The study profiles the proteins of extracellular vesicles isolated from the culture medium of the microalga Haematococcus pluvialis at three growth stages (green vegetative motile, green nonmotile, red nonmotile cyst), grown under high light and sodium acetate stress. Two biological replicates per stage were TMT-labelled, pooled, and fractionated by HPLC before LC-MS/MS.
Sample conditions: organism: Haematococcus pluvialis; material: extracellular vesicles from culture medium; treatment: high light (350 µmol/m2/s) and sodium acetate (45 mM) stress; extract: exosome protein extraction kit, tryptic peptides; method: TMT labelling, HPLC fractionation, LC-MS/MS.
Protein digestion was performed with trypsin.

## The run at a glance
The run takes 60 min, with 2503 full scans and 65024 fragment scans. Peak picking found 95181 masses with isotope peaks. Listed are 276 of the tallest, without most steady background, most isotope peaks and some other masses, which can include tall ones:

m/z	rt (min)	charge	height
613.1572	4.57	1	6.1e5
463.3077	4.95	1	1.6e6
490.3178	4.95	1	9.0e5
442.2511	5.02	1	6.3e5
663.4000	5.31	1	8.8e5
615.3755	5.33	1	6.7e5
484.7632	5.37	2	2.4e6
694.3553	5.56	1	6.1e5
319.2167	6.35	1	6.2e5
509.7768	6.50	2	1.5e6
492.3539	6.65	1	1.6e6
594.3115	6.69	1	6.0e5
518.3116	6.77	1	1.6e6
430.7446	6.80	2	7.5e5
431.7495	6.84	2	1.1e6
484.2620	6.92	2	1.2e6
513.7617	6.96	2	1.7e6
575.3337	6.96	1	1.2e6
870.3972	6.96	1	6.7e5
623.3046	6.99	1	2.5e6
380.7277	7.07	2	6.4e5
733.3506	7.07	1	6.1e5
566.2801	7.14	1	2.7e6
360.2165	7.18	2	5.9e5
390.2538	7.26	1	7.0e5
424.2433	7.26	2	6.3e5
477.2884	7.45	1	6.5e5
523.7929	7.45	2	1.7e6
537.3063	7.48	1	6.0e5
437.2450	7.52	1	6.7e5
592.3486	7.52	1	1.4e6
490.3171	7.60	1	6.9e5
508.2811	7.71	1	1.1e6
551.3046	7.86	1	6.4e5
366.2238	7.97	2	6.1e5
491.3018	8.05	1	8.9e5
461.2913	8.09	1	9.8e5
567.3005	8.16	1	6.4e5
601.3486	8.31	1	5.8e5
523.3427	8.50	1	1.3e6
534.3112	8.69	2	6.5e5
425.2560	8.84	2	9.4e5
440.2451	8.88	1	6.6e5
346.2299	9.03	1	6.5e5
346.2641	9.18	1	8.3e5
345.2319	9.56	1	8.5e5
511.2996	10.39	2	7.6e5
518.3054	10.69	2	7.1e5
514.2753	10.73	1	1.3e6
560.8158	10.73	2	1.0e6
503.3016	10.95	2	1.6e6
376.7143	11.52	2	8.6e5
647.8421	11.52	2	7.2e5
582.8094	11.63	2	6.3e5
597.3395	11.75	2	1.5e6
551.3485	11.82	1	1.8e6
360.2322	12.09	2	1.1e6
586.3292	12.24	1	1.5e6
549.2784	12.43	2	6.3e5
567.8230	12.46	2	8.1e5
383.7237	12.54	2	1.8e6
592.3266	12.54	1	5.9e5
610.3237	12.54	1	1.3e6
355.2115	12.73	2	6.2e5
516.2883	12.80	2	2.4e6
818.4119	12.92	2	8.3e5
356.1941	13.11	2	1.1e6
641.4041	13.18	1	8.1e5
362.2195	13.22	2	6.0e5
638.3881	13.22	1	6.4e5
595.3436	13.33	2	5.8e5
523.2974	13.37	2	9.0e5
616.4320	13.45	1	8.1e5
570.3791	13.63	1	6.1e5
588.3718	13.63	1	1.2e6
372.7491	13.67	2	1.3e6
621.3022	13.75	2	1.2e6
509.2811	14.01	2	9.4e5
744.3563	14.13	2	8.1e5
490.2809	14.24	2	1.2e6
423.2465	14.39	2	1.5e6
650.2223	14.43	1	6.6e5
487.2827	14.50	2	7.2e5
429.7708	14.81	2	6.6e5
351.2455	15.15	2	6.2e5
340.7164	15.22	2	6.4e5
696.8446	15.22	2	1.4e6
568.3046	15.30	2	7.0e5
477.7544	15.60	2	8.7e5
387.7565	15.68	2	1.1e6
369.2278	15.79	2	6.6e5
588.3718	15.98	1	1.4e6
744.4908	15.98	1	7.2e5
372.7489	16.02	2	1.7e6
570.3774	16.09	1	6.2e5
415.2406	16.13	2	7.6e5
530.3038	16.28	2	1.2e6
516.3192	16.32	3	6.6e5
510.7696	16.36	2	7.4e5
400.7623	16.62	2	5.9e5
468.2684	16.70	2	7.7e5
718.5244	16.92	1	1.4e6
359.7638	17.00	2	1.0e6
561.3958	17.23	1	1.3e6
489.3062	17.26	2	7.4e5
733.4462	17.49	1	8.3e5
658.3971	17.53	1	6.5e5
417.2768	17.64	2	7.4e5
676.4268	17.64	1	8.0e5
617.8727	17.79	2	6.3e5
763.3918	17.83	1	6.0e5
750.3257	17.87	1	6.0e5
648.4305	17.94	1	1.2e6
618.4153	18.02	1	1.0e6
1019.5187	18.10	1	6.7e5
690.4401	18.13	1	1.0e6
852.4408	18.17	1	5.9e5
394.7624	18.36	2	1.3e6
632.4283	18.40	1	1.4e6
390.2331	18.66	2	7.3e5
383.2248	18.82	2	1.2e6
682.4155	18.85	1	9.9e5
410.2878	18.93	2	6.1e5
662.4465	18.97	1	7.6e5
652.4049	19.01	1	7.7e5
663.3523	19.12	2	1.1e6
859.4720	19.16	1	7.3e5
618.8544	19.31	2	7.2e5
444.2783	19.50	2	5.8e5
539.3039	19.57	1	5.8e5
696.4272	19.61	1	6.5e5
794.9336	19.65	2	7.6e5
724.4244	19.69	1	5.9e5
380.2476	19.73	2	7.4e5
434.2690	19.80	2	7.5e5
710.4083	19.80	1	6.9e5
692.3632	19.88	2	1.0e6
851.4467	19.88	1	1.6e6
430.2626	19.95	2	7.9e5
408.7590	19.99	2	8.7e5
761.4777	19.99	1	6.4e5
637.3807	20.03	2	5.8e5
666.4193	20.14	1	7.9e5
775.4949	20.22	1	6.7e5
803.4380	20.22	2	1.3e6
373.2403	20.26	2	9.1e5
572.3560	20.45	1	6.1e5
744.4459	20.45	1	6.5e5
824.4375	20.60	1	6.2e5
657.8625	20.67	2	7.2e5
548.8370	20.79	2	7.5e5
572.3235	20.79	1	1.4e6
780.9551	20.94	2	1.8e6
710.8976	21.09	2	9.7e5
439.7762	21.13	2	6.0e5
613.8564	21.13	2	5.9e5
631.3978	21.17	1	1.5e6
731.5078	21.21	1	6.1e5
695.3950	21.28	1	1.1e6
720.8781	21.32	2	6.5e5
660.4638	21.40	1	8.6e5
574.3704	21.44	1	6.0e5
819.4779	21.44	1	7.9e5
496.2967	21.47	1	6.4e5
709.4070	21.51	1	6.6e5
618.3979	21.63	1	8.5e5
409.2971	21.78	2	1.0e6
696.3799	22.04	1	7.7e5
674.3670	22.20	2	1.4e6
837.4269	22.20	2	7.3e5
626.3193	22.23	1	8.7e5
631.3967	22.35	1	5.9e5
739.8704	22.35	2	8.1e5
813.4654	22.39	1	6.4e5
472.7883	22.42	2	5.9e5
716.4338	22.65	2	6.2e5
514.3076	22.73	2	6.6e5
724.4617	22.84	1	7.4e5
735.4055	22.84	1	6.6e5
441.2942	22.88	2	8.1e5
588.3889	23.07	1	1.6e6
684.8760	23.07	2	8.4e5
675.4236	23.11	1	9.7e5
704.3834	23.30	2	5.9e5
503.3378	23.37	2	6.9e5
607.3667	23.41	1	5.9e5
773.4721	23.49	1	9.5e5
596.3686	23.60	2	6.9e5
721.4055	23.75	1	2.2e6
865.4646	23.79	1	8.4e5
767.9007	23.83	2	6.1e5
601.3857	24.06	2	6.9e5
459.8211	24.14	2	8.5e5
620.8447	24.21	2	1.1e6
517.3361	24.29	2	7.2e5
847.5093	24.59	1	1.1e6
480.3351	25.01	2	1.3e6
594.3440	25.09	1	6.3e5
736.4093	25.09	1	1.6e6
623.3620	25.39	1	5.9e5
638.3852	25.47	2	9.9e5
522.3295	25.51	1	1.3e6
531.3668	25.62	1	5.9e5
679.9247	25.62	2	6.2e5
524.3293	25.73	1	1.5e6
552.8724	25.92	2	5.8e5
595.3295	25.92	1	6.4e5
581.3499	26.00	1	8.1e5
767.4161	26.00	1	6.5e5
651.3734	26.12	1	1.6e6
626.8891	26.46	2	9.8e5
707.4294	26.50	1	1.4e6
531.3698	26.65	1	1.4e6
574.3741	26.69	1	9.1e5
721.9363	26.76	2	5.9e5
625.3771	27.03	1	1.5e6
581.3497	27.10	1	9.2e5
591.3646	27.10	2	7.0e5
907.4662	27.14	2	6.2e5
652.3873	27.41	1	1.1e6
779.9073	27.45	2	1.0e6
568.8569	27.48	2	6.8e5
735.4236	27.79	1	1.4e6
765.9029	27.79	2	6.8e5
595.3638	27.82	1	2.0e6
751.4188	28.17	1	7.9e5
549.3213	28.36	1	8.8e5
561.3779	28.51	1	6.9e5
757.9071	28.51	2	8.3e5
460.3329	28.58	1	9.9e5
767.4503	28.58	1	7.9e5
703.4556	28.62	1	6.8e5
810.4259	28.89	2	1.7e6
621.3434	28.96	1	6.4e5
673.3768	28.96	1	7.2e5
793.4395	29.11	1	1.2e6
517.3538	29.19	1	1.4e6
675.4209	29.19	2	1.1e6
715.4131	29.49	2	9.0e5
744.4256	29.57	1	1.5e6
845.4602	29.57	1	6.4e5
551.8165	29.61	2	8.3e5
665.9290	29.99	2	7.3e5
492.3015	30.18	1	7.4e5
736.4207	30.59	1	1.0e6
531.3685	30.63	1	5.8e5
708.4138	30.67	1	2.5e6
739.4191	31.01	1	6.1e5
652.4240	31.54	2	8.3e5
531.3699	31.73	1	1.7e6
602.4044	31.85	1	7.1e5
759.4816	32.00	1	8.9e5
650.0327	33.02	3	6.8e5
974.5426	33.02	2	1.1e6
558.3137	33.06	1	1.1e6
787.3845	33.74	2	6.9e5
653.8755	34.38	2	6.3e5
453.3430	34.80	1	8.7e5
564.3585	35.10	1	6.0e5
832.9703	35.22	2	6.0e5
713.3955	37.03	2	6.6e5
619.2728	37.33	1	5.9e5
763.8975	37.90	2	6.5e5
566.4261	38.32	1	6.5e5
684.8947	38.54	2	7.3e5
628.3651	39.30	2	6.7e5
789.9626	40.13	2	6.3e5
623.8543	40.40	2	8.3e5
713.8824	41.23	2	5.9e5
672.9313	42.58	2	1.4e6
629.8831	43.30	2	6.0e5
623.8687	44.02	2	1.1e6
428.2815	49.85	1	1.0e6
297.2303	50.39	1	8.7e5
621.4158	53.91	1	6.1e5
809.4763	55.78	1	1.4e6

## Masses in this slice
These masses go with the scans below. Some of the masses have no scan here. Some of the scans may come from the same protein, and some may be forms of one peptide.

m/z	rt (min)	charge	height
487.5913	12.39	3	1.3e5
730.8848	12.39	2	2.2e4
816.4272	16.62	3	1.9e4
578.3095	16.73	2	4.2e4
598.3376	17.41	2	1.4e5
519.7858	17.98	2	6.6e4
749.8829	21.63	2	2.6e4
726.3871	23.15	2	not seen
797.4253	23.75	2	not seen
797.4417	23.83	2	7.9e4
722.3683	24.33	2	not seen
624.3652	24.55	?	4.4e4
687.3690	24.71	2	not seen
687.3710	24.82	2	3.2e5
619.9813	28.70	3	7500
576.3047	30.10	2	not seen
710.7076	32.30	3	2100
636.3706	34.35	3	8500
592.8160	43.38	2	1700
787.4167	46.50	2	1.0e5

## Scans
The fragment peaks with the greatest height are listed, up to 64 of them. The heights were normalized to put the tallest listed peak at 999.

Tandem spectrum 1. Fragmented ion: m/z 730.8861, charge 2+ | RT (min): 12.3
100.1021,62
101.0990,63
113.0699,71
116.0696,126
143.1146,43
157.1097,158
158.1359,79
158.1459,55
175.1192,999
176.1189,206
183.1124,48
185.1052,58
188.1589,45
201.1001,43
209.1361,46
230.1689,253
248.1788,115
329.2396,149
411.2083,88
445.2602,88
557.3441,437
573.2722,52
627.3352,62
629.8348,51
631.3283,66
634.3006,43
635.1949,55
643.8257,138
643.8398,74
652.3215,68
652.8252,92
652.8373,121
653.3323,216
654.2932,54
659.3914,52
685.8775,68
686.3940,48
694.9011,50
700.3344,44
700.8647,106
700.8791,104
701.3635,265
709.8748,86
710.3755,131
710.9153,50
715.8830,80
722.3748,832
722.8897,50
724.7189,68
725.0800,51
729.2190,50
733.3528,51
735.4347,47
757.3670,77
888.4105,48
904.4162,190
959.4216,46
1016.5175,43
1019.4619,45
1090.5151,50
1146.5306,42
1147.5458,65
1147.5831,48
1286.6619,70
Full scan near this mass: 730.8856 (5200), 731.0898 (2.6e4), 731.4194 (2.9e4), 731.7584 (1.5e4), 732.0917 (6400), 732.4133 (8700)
Assigned peaks:
175.12: y1
445.26: y3
904.42: y7
1019.46: y8
329.24: b1
557.34: b3
686.39: b4
1016.52: b7
1286.66: b9
643.83: b9++
157.11: y1-H2O
757.37: y6-H2O
722.37: parent-NH3++
230.17: tag ion
Best candidate: (tmt)-VLDESNENRR 95%

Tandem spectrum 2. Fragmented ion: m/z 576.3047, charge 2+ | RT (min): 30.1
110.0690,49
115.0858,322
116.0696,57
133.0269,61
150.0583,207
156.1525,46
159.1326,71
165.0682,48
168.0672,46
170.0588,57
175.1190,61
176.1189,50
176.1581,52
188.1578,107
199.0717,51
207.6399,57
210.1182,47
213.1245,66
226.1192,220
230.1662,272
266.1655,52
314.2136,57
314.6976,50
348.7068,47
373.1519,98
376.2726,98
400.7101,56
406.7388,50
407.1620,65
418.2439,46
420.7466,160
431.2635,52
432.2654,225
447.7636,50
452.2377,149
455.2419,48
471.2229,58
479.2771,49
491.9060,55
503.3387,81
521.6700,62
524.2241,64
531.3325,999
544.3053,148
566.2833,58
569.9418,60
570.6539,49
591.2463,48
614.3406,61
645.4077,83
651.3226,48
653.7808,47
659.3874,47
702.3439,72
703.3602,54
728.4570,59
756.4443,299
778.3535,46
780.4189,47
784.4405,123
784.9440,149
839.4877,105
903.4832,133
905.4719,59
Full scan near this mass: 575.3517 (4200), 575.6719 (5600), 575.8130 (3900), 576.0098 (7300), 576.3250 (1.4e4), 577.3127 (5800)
Assigned peaks:
150.06: y1
524.22: y4
432.27: b2
531.33: b3
756.44: b5
903.48: b6
839.49: b6-CH4SO
503.34: a3
544.31: parent-CH4SO++
373.15: int. PQM(ox)
Best candidate: (tmt)-TTVPQM(ox)VM 99%

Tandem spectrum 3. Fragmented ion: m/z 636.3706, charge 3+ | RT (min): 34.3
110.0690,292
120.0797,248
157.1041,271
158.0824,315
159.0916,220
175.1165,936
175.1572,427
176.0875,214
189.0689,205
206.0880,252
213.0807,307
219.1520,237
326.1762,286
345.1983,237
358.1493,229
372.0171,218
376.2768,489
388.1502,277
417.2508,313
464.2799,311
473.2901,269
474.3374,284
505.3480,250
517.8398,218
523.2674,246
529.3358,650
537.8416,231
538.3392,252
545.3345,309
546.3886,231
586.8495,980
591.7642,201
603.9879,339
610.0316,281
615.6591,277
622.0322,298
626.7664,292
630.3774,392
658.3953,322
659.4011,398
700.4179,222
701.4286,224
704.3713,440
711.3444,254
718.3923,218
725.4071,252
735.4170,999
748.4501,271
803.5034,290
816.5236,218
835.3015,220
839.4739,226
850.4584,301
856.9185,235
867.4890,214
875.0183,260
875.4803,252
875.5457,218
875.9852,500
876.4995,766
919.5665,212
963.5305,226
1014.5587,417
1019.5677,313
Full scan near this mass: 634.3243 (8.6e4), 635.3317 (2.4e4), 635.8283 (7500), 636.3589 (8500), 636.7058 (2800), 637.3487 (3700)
Assigned peaks:
175.12: y1
735.42: y7
850.46: y8
963.53: y9
345.20: b1
529.34: b5++
586.85: b6++
700.42: b9++
718.39: y7-NH3
464.28: b4-NH3++
803.50: a3
630.38: parent-H2O+++
Best candidate: (tmt)-DK(tmt)EILDGIGVAYR 98%

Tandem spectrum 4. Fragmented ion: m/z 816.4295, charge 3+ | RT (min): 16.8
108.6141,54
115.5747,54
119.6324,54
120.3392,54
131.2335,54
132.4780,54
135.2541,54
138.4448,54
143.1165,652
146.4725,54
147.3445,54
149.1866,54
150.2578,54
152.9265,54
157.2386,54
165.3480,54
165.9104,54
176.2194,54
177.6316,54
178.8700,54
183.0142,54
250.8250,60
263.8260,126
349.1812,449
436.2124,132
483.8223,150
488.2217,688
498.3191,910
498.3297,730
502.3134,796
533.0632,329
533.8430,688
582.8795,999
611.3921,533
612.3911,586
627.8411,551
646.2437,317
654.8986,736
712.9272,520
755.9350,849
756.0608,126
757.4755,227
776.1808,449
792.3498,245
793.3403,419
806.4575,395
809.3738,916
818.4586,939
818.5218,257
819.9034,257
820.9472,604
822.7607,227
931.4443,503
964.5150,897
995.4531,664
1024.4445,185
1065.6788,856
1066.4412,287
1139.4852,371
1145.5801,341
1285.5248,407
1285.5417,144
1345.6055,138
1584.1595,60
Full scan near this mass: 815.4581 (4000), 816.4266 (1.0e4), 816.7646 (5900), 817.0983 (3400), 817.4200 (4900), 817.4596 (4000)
Assigned peaks:
349.18: y3
436.21: y4
1024.44: y10
1139.49: y11
1065.68: b7
582.88: b8++
611.39: b9++
654.90: b10++
755.94: b12++
Best candidate: (tmt)-K(tmt)PAPAAAVGSDSEPSTSSSSR 75% or other 25%

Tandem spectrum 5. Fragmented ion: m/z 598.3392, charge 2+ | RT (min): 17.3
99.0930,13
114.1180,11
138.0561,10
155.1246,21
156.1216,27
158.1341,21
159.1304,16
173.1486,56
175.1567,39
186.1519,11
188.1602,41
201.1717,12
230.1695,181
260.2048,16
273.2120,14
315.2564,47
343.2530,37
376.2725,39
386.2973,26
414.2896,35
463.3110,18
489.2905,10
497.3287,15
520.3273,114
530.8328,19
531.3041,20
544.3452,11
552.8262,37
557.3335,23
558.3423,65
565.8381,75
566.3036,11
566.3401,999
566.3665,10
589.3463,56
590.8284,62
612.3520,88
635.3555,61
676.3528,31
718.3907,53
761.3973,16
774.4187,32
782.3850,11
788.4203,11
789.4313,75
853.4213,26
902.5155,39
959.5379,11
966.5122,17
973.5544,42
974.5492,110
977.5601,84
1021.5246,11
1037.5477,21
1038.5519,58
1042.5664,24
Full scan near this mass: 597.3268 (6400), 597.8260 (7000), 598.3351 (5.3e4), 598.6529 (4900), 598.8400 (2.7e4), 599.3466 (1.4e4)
Assigned peaks:
376.27: y1
463.31: y2
520.33: y3
635.36: y4
782.39: y5
853.42: y6
343.25: b1
414.29: b2
676.35: b4
718.39: y5-CH4SO
789.43: y6-CH4SO
497.33: b3-CH4SO
612.35: b4-CH4SO
315.26: a1
386.30: a2
566.34: parent-CH4SO++
230.17: tag ion
Best candidate: (tmt)-LAM(ox)DGSK(tmt) 99%

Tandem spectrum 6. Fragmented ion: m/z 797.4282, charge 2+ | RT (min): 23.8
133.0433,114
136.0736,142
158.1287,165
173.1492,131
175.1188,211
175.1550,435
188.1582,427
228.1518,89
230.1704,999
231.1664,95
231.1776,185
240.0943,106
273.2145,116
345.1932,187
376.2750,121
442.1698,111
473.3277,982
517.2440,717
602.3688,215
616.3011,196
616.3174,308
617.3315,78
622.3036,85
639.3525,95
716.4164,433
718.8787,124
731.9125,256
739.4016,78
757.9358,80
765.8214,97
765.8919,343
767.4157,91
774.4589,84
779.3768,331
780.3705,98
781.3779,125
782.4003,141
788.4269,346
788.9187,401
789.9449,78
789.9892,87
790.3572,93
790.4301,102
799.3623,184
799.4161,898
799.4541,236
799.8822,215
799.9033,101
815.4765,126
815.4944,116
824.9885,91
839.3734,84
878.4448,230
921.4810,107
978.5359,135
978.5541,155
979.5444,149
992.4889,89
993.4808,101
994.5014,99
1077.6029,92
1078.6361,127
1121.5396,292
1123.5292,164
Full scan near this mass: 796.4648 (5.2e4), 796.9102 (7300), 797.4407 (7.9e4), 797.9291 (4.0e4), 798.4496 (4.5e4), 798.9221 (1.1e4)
Assigned peaks:
376.28: y1
473.33: y2
602.37: y3
716.42: y4
815.48: y5
978.55: y6
1077.60: y7
345.19: b1
517.24: b3
616.32: b4
779.38: b5
878.44: b6
992.49: b7
1121.54: b8
788.43: parent-H2O++
788.92: parent-NH3++
136.07: immonium Y
230.17: tag ion
Best candidate: (tmt)-DGDVYVNEPK(tmt) 99%

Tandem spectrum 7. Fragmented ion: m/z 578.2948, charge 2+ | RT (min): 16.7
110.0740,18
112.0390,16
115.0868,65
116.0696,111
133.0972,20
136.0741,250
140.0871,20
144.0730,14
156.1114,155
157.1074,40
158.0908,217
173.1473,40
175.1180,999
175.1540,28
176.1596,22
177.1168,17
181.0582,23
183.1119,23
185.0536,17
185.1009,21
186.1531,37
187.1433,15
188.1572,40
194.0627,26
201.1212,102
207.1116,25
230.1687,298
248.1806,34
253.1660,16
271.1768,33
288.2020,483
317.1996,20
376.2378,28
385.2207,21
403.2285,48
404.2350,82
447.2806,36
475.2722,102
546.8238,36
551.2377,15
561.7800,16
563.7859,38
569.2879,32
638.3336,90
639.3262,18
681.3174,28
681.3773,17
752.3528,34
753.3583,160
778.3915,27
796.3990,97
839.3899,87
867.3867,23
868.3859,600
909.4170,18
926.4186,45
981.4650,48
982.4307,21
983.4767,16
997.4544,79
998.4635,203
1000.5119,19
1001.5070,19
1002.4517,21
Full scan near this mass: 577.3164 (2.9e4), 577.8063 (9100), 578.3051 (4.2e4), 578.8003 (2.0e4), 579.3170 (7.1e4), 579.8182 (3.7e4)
Assigned peaks:
175.12: y1
288.20: y2
403.23: y3
681.32: y5
752.35: y6
839.39: y7
317.20: b1
404.24: b2
475.27: b3
638.33: b4
753.36: b5
868.39: b6
981.47: b7
157.11: y1-H2O
158.09: y1-NH3
271.18: y2-NH3
385.22: y3-H2O
376.24: a2
447.28: a3
569.29: parent-H2O++
136.07: immonium Y
230.17: tag ion
Best candidate: (tmt)-SSAYDDIR 99%

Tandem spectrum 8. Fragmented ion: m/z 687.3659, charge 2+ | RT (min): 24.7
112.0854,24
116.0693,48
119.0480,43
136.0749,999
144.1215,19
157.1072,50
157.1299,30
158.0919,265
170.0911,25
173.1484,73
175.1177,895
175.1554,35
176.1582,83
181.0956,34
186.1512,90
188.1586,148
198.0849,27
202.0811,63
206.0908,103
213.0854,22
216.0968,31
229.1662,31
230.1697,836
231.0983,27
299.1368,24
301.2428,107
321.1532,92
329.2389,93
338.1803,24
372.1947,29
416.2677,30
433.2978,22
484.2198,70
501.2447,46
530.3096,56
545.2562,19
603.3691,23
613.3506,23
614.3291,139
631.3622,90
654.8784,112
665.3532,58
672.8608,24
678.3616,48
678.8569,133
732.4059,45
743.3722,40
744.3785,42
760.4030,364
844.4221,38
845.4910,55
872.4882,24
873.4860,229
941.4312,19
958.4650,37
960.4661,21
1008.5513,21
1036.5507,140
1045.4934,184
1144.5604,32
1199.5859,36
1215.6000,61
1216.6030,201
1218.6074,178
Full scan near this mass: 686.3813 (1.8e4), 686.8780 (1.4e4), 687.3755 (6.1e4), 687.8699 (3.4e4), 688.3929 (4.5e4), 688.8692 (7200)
Assigned peaks:
175.12: y1
338.18: y2
501.24: y3
614.33: y4
743.37: y5
372.19: y5++
844.42: y6
958.47: y7
1045.49: y8
329.24: b1
416.27: b2
530.31: b3
631.36: b4
760.40: b5
873.49: b6
1036.55: b7
157.11: y1-H2O
158.09: y1-NH3
321.15: y2-NH3
484.22: y3-NH3
941.43: y7-NH3
613.35: b4-H2O
301.24: a1
603.37: a4
732.41: a5
845.49: a6
1008.55: a7
678.36: parent-H2O++
678.86: parent-NH3++
202.08: int. SN
213.09: int. TE-H2O
216.10: int. NT
231.10: int. TE
112.09: immonium R-NH3
136.07: immonium Y
230.17: tag ion
Best candidate: (tmt)-VSNTEIYYR 99%

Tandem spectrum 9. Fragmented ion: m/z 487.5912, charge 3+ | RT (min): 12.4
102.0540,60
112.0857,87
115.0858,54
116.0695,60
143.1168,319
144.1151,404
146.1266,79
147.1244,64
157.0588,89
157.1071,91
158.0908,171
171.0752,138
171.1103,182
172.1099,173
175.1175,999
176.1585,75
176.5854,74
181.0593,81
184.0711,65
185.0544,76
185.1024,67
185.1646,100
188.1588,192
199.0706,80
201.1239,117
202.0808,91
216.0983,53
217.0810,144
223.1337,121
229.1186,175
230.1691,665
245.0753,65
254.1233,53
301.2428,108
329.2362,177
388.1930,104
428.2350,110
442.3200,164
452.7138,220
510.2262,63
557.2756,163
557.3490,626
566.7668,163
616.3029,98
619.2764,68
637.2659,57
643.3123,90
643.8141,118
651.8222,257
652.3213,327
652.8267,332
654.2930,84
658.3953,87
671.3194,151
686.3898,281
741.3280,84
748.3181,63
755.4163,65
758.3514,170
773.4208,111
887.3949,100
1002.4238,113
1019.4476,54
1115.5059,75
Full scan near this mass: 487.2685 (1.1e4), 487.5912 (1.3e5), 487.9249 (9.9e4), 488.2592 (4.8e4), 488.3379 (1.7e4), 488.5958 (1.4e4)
Same neutral mass as scan 1, in a different charge state and at about the same time. Shared peaks include that scan's b1, b3, b4, y1 and y8.
Assigned peaks:
175.12: y1
223.13: y3++
388.19: y6++
452.71: y7++
1019.45: y8
510.23: y8++
566.77: y9++
329.24: b1
442.32: b2
557.35: b3
686.39: b4
773.42: b5
157.11: y1-H2O
158.09: y1-NH3
428.24: y3-NH3
557.28: y4-NH3
671.32: y5-NH3
758.35: y6-NH3
887.39: y7-NH3
1002.42: y8-NH3
1115.51: y9-NH3
755.42: b5-H2O
301.24: a1
658.40: a4
184.07: int. SN-H2O
199.07: int. ES-H2O
201.12: int. LD-CO
202.08: int. SN
217.08: int. ES
229.12: int. LD
245.08: int. DE
102.05: immonium E
112.09: immonium R-NH3
230.17: tag ion
Best candidate: (tmt)-VLDESNENRR 99%

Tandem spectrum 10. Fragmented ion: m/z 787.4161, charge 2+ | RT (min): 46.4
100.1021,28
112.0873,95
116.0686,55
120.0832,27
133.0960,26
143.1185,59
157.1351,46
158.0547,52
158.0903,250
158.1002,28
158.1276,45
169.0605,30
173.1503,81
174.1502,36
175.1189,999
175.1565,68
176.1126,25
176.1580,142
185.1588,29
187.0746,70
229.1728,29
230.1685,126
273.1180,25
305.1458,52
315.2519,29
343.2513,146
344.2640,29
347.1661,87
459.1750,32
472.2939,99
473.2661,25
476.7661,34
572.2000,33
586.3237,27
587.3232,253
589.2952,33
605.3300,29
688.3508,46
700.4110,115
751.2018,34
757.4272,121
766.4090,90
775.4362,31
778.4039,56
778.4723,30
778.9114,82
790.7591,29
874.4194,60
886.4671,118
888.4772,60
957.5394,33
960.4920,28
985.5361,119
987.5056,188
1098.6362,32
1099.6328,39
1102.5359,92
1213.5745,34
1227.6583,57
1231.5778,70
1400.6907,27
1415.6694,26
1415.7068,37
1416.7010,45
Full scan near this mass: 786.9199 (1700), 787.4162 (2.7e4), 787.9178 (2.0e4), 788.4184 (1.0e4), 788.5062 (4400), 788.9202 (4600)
Assigned peaks:
175.12: y1
347.17: y3
589.30: y5
688.35: y6
874.42: y8
987.51: y9
1102.54: y10
1231.58: y11
343.25: b1
472.29: b2
587.32: b3
700.41: b4
757.43: b5
886.47: b6
985.54: b7
1098.64: b8
1227.66: b9
158.09: y1-NH3
273.12: y2-NH3
459.18: y4-NH3
1213.57: y11-H2O
957.54: a7
778.40: parent-H2O++
778.91: parent-NH3++
112.09: immonium R-NH3
230.17: tag ion
1099.63: b8 isotope
Best candidate: (tmt)-IEDLGEVLEGDR 99%

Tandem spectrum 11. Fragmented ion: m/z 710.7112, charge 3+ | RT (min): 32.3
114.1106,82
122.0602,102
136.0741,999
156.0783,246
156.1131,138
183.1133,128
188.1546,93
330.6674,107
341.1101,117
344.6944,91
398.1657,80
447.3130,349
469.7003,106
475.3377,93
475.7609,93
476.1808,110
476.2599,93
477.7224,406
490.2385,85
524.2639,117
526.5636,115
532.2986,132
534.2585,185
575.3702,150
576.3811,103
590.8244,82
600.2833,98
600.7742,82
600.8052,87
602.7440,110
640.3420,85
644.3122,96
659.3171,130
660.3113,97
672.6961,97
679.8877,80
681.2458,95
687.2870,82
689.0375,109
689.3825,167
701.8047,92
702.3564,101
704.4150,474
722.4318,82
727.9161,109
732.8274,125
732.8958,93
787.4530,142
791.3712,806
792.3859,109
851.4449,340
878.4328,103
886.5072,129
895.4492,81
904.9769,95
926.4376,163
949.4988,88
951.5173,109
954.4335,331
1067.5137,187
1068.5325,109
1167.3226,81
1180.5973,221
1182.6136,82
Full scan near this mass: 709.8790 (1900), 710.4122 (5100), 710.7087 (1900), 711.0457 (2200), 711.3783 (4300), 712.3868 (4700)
Assigned peaks:
447.31: y2
575.37: y3
704.42: y4
851.44: y5
475.76: y6++
532.30: y7++
791.37: b6
954.43: b7
1067.51: b8
1180.60: b9
787.45: y5-CH4SO
659.32: b5-H2O
926.44: a7
476.18: int. M(ox)EQA
136.07: immonium Y
476.26: y6++ isotope
Best candidate: (tmt)-ASDSSNYILVM(ox)EQAK(tmt) 99%

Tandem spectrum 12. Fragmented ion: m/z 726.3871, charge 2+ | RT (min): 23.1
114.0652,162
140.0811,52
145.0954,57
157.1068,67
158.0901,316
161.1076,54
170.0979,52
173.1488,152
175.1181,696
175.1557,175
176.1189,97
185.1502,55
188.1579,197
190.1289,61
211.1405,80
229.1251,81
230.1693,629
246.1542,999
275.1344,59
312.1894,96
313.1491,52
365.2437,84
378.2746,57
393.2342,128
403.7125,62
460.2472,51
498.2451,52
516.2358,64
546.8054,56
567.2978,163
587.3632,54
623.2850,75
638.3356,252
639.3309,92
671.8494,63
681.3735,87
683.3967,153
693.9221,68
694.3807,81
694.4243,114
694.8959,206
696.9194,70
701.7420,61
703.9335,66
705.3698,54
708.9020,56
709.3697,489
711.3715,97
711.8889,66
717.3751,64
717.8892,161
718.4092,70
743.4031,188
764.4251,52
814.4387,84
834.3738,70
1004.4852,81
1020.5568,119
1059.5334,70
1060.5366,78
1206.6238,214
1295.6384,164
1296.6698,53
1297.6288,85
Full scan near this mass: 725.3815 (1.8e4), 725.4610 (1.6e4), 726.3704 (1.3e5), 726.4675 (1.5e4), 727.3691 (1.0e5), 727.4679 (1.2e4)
Assigned peaks:
175.12: y1
246.15: y2
743.40: y7
814.44: y8
1059.53: y11
393.23: b1
567.30: b3
638.34: b4
709.37: b5
1020.56: b8
1206.62: b10
157.11: y1-H2O
158.09: y1-NH3
229.13: y2-NH3
516.24: y5-NH3
365.24: a1
681.37: a5
717.38: parent-H2O++
312.19: int. PLT
230.17: tag ion
1060.54: y11 isotope
Best candidate: (tmt)-YSSAAPLTADAR 99%

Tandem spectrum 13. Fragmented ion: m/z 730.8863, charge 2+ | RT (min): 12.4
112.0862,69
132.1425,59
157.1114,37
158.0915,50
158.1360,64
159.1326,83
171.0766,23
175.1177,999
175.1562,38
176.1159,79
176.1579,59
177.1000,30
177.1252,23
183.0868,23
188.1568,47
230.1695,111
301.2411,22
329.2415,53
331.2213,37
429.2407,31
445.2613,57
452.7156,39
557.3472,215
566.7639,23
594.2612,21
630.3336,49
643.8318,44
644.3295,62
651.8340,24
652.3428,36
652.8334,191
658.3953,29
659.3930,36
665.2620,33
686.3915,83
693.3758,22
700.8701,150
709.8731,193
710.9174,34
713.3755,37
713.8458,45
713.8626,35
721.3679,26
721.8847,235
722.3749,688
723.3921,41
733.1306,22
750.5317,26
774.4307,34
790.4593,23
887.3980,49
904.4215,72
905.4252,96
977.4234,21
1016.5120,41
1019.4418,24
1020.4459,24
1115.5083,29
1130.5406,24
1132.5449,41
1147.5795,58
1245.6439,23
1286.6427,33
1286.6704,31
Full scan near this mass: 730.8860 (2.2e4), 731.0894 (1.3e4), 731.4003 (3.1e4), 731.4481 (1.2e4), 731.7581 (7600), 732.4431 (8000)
The same precursor as scan 1 and at about the same time. Recurring here: that scan's b4, b7, b9, b9++, y1, y3, y7 and y8.
Assigned peaks:
175.12: y1
331.22: y2
445.26: y3
904.42: y7
452.72: y7++
1019.44: y8
1132.54: y9
566.76: y9++
329.24: b1
557.35: b3
686.39: b4
1016.51: b7
1130.54: b8
1286.64: b9
643.83: b9++
158.09: y1-NH3
887.40: y7-NH3
1115.51: y9-NH3
301.24: a1
658.40: a4
721.88: parent-H2O++
722.37: parent-NH3++
112.09: immonium R-NH3
230.17: tag ion
644.33: b9++ isotope
1020.45: y8 isotope
Best candidate: (tmt)-VLDESNENRR 99%

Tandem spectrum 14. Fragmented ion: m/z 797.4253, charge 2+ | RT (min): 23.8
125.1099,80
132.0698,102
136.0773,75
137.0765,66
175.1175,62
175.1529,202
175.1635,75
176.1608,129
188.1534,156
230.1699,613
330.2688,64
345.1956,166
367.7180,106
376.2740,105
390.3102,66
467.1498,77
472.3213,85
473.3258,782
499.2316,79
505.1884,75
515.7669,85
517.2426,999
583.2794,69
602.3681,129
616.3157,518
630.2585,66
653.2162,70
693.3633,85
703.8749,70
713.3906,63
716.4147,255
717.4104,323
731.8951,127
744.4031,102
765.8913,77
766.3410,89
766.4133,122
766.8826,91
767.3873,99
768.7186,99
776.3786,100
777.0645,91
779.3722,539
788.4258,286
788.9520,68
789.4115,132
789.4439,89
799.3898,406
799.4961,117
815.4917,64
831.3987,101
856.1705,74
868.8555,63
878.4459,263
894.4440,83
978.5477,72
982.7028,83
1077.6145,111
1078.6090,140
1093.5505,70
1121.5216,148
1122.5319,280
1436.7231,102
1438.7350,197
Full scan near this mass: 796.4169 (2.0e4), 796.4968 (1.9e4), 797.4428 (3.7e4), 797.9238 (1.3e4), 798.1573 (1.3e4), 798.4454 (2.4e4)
The same precursor as scan 6 and at about the same time. Shared peaks include that scan's b8, y1, y2, y3, y4, y5, y6 and y7.
Assigned peaks:
376.27: y1
473.33: y2
602.37: y3
716.41: y4
815.49: y5
978.55: y6
1077.61: y7
345.20: b1
517.24: b3
616.32: b4
779.37: b5
878.45: b6
1121.52: b8
499.23: b3-H2O
788.43: parent-H2O++
136.08: immonium Y
230.17: tag ion
1078.61: y7 isotope
Best candidate: (tmt)-DGDVYVNEPK(tmt) 99%

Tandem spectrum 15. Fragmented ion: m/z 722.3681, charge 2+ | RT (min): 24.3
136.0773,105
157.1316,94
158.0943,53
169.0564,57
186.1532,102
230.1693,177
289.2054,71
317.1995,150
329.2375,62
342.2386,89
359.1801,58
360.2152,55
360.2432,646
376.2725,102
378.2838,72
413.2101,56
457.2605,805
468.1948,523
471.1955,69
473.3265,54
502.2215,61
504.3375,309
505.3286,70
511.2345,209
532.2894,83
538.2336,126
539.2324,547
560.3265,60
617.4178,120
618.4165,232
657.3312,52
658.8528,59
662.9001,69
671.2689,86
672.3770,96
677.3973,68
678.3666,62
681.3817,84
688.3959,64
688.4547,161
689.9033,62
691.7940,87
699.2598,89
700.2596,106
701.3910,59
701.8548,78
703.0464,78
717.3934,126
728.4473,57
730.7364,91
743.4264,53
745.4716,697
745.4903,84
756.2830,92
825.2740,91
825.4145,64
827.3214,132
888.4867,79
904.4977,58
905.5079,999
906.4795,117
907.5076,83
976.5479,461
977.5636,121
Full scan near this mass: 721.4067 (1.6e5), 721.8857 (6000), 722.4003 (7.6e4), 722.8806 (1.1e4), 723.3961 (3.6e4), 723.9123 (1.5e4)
Assigned peaks:
376.27: y1
504.34: y2
617.42: y3
688.45: y4
745.47: y5
905.51: y6
976.55: y7
317.20: b1
468.19: b2
539.23: b3
699.26: b4
756.28: b5
827.32: b6
728.45: y5-NH3
888.49: y6-NH3
289.21: a1
511.23: a3
671.27: a4
230.17: tag ion
Best candidate: (tmt)-SC(triox)AC(cam)GALQK(tmt) 90%

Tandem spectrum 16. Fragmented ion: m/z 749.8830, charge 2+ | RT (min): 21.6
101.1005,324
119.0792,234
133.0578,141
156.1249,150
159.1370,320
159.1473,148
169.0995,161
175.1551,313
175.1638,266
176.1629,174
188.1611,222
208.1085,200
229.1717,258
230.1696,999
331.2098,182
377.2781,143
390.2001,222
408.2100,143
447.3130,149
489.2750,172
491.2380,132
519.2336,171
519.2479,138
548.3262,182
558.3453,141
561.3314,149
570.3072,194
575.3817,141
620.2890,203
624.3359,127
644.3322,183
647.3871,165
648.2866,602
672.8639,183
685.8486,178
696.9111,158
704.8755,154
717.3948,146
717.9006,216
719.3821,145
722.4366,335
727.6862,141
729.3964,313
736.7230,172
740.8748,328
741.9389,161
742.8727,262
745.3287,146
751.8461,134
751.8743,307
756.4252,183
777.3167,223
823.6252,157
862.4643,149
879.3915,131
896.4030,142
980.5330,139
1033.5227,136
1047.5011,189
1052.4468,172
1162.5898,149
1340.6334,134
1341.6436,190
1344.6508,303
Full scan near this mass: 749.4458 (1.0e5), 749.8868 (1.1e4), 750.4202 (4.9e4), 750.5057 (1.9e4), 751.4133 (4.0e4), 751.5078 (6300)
Assigned peaks:
447.31: y2
575.38: y3
722.44: y4
980.53: y6
390.20: b1
519.25: b2
648.29: b3
777.32: b4
1052.45: b6
558.35: y3-NH3
620.29: a3
740.87: parent-H2O++
230.17: tag ion
Best candidate: (tmt)-C(cam)EEEFQAK(tmt) 98%

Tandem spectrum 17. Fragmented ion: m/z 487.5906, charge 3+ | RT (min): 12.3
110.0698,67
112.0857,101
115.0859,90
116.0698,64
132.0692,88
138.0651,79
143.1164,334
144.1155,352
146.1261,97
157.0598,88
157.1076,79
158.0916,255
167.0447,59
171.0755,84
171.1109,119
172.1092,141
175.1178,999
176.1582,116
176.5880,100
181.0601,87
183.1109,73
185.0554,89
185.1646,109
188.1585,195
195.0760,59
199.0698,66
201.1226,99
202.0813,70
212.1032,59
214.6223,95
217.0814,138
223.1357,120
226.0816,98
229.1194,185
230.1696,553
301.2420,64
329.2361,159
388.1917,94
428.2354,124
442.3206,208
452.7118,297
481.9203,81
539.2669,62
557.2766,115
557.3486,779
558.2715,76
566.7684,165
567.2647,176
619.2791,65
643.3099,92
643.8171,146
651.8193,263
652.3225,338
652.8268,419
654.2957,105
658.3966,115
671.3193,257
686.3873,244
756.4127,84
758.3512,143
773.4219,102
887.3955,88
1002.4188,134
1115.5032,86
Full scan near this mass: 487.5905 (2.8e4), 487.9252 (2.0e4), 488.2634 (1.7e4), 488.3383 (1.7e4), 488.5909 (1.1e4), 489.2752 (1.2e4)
The same precursor as scan 9 and at about the same time. Recurring here: that scan's b3, b4, b5, y1, y3++, y6++, y7++ and y9++.
Assigned peaks:
175.12: y1
223.14: y3++
388.19: y6++
452.71: y7++
566.77: y9++
329.24: b1
442.32: b2
557.35: b3
686.39: b4
773.42: b5
157.11: y1-H2O
158.09: y1-NH3
428.24: y3-NH3
214.62: y3-NH3++
557.28: y4-NH3
671.32: y5-NH3
758.35: y6-NH3
887.40: y7-NH3
1002.42: y8-NH3
1115.50: y9-NH3
301.24: a1
658.40: a4
481.92: parent-NH3+++
199.07: int. ES-H2O
201.12: int. LD-CO
202.08: int. SN
217.08: int. ES
229.12: int. LD
112.09: immonium R-NH3
230.17: tag ion
567.26: y9++ isotope
Best candidate: (tmt)-VLDESNENRR 99%

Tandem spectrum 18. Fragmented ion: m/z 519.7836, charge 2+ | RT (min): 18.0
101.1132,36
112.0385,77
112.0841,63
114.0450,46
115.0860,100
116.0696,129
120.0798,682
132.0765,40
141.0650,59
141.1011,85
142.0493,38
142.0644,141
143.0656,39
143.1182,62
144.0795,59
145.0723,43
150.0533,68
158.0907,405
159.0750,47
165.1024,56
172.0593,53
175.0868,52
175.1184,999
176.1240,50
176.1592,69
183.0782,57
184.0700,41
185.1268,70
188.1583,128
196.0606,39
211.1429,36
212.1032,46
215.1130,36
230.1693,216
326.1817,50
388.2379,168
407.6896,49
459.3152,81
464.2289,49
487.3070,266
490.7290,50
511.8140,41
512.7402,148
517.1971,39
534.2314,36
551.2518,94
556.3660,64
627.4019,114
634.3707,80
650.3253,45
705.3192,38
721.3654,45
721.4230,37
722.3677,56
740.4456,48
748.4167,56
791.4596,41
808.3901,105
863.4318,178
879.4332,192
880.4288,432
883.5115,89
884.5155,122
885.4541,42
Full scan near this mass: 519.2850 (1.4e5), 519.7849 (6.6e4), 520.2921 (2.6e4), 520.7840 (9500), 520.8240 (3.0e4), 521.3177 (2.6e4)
Assigned peaks:
175.12: y1
551.25: y4
650.33: y5
721.37: y6
388.24: b2
487.31: b3
634.37: b4
748.42: b5
863.43: b6
158.09: y1-NH3
534.23: y4-NH3
459.32: a3
120.08: immonium F
230.17: tag ion
176.12: y1 isotope
722.37: y6 isotope
Best candidate: (tmt)-SAVFNDR via the M+1 peak 98%

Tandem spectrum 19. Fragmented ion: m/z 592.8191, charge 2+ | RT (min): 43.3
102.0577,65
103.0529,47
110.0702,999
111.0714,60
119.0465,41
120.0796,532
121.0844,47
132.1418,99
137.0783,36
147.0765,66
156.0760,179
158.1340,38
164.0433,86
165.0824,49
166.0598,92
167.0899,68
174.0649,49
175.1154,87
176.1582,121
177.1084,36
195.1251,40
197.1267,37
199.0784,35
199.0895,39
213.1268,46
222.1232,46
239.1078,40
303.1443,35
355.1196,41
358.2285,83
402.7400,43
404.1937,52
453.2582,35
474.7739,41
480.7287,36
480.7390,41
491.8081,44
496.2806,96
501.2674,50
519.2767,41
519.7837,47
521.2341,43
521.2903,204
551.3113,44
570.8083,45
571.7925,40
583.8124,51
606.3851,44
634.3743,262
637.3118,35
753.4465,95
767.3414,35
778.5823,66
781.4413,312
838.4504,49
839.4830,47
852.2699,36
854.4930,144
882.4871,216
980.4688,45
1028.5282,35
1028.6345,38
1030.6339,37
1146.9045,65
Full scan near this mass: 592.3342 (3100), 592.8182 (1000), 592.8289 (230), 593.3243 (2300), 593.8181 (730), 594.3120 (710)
Assigned peaks:
303.14: y2
404.19: y3
358.23: b1
521.29: b2
634.37: b3
781.44: b4
882.49: b5
501.27: b6-H2O++
606.39: a3
753.45: a4
854.49: a5
583.81: parent-H2O++
110.07: immonium H
120.08: immonium F
121.08: immonium F isotope
Best candidate: (tmt)-QYLFTHF 90%

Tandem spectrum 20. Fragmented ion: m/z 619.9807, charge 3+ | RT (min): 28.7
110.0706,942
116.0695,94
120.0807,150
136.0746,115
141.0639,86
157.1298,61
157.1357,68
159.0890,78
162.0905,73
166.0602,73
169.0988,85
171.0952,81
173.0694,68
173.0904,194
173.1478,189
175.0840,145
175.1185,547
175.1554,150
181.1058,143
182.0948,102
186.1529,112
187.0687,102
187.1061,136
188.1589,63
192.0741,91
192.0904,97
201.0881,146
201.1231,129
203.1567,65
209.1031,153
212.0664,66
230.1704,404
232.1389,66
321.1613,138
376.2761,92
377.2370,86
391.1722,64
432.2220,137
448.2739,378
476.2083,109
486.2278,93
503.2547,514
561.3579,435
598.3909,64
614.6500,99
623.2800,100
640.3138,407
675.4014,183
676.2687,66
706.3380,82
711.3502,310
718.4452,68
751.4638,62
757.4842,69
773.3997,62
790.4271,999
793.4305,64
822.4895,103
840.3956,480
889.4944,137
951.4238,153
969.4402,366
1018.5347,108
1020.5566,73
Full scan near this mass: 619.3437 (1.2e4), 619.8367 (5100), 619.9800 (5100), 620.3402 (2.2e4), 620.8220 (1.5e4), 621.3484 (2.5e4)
Assigned peaks:
175.12: y1
432.22: y3
503.25: y4
640.31: y5
711.35: y6
840.40: y7
969.44: y8
377.24: b1
448.27: b2
561.36: b3
675.40: b4
790.43: b5
889.49: b6
1018.53: b7
486.23: y4-NH3
951.42: y8-H2O
773.40: b5-NH3
173.09: int. EA-CO
181.11: int. AH-CO
201.09: int. EA
209.10: int. AH
110.07: immonium H
120.08: immonium F
230.17: tag ion
Best candidate: (tmt)-FALNDVEEAHAEQR 99%

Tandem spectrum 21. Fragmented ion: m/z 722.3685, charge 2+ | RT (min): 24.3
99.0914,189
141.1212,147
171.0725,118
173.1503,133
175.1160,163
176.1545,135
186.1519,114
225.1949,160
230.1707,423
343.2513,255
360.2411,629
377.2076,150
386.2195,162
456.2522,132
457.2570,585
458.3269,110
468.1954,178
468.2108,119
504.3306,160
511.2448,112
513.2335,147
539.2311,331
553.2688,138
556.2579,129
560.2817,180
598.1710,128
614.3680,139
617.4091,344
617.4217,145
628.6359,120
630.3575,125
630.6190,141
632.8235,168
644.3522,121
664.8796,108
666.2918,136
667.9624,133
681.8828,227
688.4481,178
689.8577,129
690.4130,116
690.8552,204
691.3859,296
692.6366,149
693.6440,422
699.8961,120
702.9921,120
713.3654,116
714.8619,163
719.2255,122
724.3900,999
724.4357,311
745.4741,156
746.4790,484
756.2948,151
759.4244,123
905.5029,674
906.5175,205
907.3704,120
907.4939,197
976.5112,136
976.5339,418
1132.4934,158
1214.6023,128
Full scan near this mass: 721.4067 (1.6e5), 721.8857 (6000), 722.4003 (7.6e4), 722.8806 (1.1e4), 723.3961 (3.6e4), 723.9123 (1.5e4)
Same precursor as scan 15 and at about the same time. Recurring here: scan 15's b3, b5, y2, y3, y4, y5, y6 and y7.
Assigned peaks:
504.33: y2
617.42: y3
688.45: y4
745.47: y5
905.50: y6
976.53: y7
468.20: b2
539.23: b3
756.29: b5
511.24: a3
713.37: parent-H2O++
230.17: tag ion
Best candidate: (tmt)-SC(triox)AC(cam)GALQK(tmt) 90%

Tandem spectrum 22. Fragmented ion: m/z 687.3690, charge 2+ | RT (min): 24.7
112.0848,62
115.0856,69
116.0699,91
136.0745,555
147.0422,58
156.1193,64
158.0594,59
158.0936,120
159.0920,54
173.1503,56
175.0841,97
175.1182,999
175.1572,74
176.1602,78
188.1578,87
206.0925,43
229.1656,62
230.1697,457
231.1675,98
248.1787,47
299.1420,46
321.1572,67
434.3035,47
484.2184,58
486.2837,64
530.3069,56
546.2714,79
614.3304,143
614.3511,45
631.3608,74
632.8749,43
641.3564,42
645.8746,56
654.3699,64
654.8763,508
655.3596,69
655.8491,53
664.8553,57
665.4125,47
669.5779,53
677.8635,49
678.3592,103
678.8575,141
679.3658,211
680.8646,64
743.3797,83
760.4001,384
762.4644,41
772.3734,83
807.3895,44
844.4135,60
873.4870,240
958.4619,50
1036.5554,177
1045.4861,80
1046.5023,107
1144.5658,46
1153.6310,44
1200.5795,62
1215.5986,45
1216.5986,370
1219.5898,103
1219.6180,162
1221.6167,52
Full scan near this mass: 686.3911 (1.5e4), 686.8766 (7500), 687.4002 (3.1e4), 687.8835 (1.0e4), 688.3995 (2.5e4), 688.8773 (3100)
The same precursor as scan 8 and at about the same time. Recurring here: that scan's b6, b7, y1, y4, y5, y6, y7 and y8.
Assigned peaks:
175.12: y1
614.33: y4
743.38: y5
844.41: y6
958.46: y7
1045.49: y8
530.31: b3
631.36: b4
760.40: b5
873.49: b6
1036.56: b7
158.09: y1-NH3
321.16: y2-NH3
484.22: y3-NH3
678.36: parent-H2O++
678.86: parent-NH3++
136.07: immonium Y
230.17: tag ion
Best candidate: (tmt)-VSNTEIYYR 99%

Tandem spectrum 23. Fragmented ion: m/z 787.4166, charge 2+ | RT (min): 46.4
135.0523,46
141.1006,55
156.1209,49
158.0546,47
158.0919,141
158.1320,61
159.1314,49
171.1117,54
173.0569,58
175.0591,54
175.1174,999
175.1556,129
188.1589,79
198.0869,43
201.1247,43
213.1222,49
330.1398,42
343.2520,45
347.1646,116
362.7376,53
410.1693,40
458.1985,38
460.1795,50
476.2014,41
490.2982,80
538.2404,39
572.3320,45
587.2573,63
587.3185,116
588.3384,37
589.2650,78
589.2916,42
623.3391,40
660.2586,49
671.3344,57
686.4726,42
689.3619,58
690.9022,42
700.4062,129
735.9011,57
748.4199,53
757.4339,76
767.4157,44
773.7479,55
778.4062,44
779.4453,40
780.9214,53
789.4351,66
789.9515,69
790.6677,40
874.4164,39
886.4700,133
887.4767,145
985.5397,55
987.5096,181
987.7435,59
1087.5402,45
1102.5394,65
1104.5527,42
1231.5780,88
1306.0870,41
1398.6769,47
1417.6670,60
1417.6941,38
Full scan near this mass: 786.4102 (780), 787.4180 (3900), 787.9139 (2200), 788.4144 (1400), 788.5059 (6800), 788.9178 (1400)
The same precursor as scan 10 and at about the same time. The peaks in common include that scan's b7, y1, y3, y5, y8, y9, y10 and y11.
Assigned peaks:
175.12: y1
347.16: y3
476.20: y4
589.29: y5
874.42: y8
987.51: y9
1102.54: y10
1231.58: y11
343.25: b1
587.32: b3
700.41: b4
757.43: b5
886.47: b6
985.54: b7
158.09: y1-NH3
330.14: y3-NH3
458.20: y4-H2O
671.33: y6-NH3
778.41: parent-H2O++
171.11: int. LG
173.06: int. GD
887.48: b6 isotope
Best candidate: (tmt)-IEDLGEVLEGDR 99%

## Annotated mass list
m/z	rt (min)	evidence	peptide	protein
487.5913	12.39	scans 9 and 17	(tmt)-VLDESNENRR	Clathrin heavy chain (A0A699ZW24)
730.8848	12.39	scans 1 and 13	(tmt)-VLDESNENRR	Clathrin heavy chain (A0A699ZW24)
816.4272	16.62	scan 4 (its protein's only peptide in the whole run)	(tmt)-K(tmt)PAPAAAVGSDSEPSTSSSSR (uncertain)	RRM domain-containing protein (A0A699ZFG1), if the peptide is right (rests on one peptide)
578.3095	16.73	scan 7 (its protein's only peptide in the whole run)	(tmt)-SSAYDDIR	TOG domain-containing protein (A0A699Z954) (rests on one peptide)
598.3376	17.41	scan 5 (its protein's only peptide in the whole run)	(tmt)-LAM(ox)DGSK(tmt)	Adenylosuccinate synthetase (A0A699Z4Y0) (rests on one peptide)
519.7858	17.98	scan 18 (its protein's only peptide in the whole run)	(tmt)-SAVFNDR via the M+1 peak	RHOMBOID-like protein (A0A699YRF6) (rests on one peptide)
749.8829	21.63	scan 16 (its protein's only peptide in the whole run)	(tmt)-C(cam)EEEFQAK(tmt)	Uncharacterized protein (A0A699ZUI6) (rests on one peptide)
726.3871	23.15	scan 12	(tmt)-YSSAAPLTADAR	PsbP domain-containing protein (A0A6A0A5F5)
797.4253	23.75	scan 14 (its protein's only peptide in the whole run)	(tmt)-DGDVYVNEPK(tmt)	ACT domain-containing protein (A0A6A0AI54) (rests on one peptide)
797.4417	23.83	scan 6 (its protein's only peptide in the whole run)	(tmt)-DGDVYVNEPK(tmt)	ACT domain-containing protein (A0A6A0AI54) (rests on one peptide)
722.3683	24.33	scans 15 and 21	(tmt)-SC(triox)AC(cam)GALQK(tmt)	LCIB_C_CA domain-containing protein (A0A6A0ADA4)
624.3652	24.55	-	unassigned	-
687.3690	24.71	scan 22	(tmt)-VSNTEIYYR	Clathrin heavy chain (A0A699ZW24)
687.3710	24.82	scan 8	(tmt)-VSNTEIYYR	Clathrin heavy chain (A0A699ZW24)
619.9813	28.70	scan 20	(tmt)-FALNDVEEAHAEQR	PsbP domain-containing protein (A0A6A0A5F5)
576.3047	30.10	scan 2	(tmt)-TTVPQM(ox)VM	Transmembrane 9 superfamily member (A0A699ZEZ0)
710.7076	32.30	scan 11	(tmt)-ASDSSNYILVM(ox)EQAK(tmt)	Clathrin heavy chain (A0A699ZW24)
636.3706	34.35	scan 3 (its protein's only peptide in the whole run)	(tmt)-DK(tmt)EILDGIGVAYR	LysM domain-containing protein (A0A699Z001) (rests on one peptide)
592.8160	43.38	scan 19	(tmt)-QYLFTHF	Transmembrane 9 superfamily member (A0A699ZEZ0)
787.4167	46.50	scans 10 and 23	(tmt)-IEDLGEVLEGDR	Transmembrane 9 superfamily member (A0A699ZEZ0)

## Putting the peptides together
- Scans 1, 8, 9, 11, 13, 17 and 22: 3 peptides of Clathrin heavy chain (HaLaN_25106, A0A699ZW24, Haematococcus lacustris). These scans cover residues 21-30, 195-209 and 462-470 of its 526 residues.
- Scans 2, 10, 19 and 23: 3 peptides of Transmembrane 9 superfamily member (HaLaN_16839, A0A699ZEZ0, Haematococcus lacustris). These scans cover residues 67-78, 147-153 and 443-450 of its 935 residues.
- Scans 12 and 20: 2 peptides of PsbP domain-containing protein (HaLaN_26106, A0A6A0A5F5, Haematococcus lacustris). These scans cover residues 109-120 and 179-192 of its 205 residues.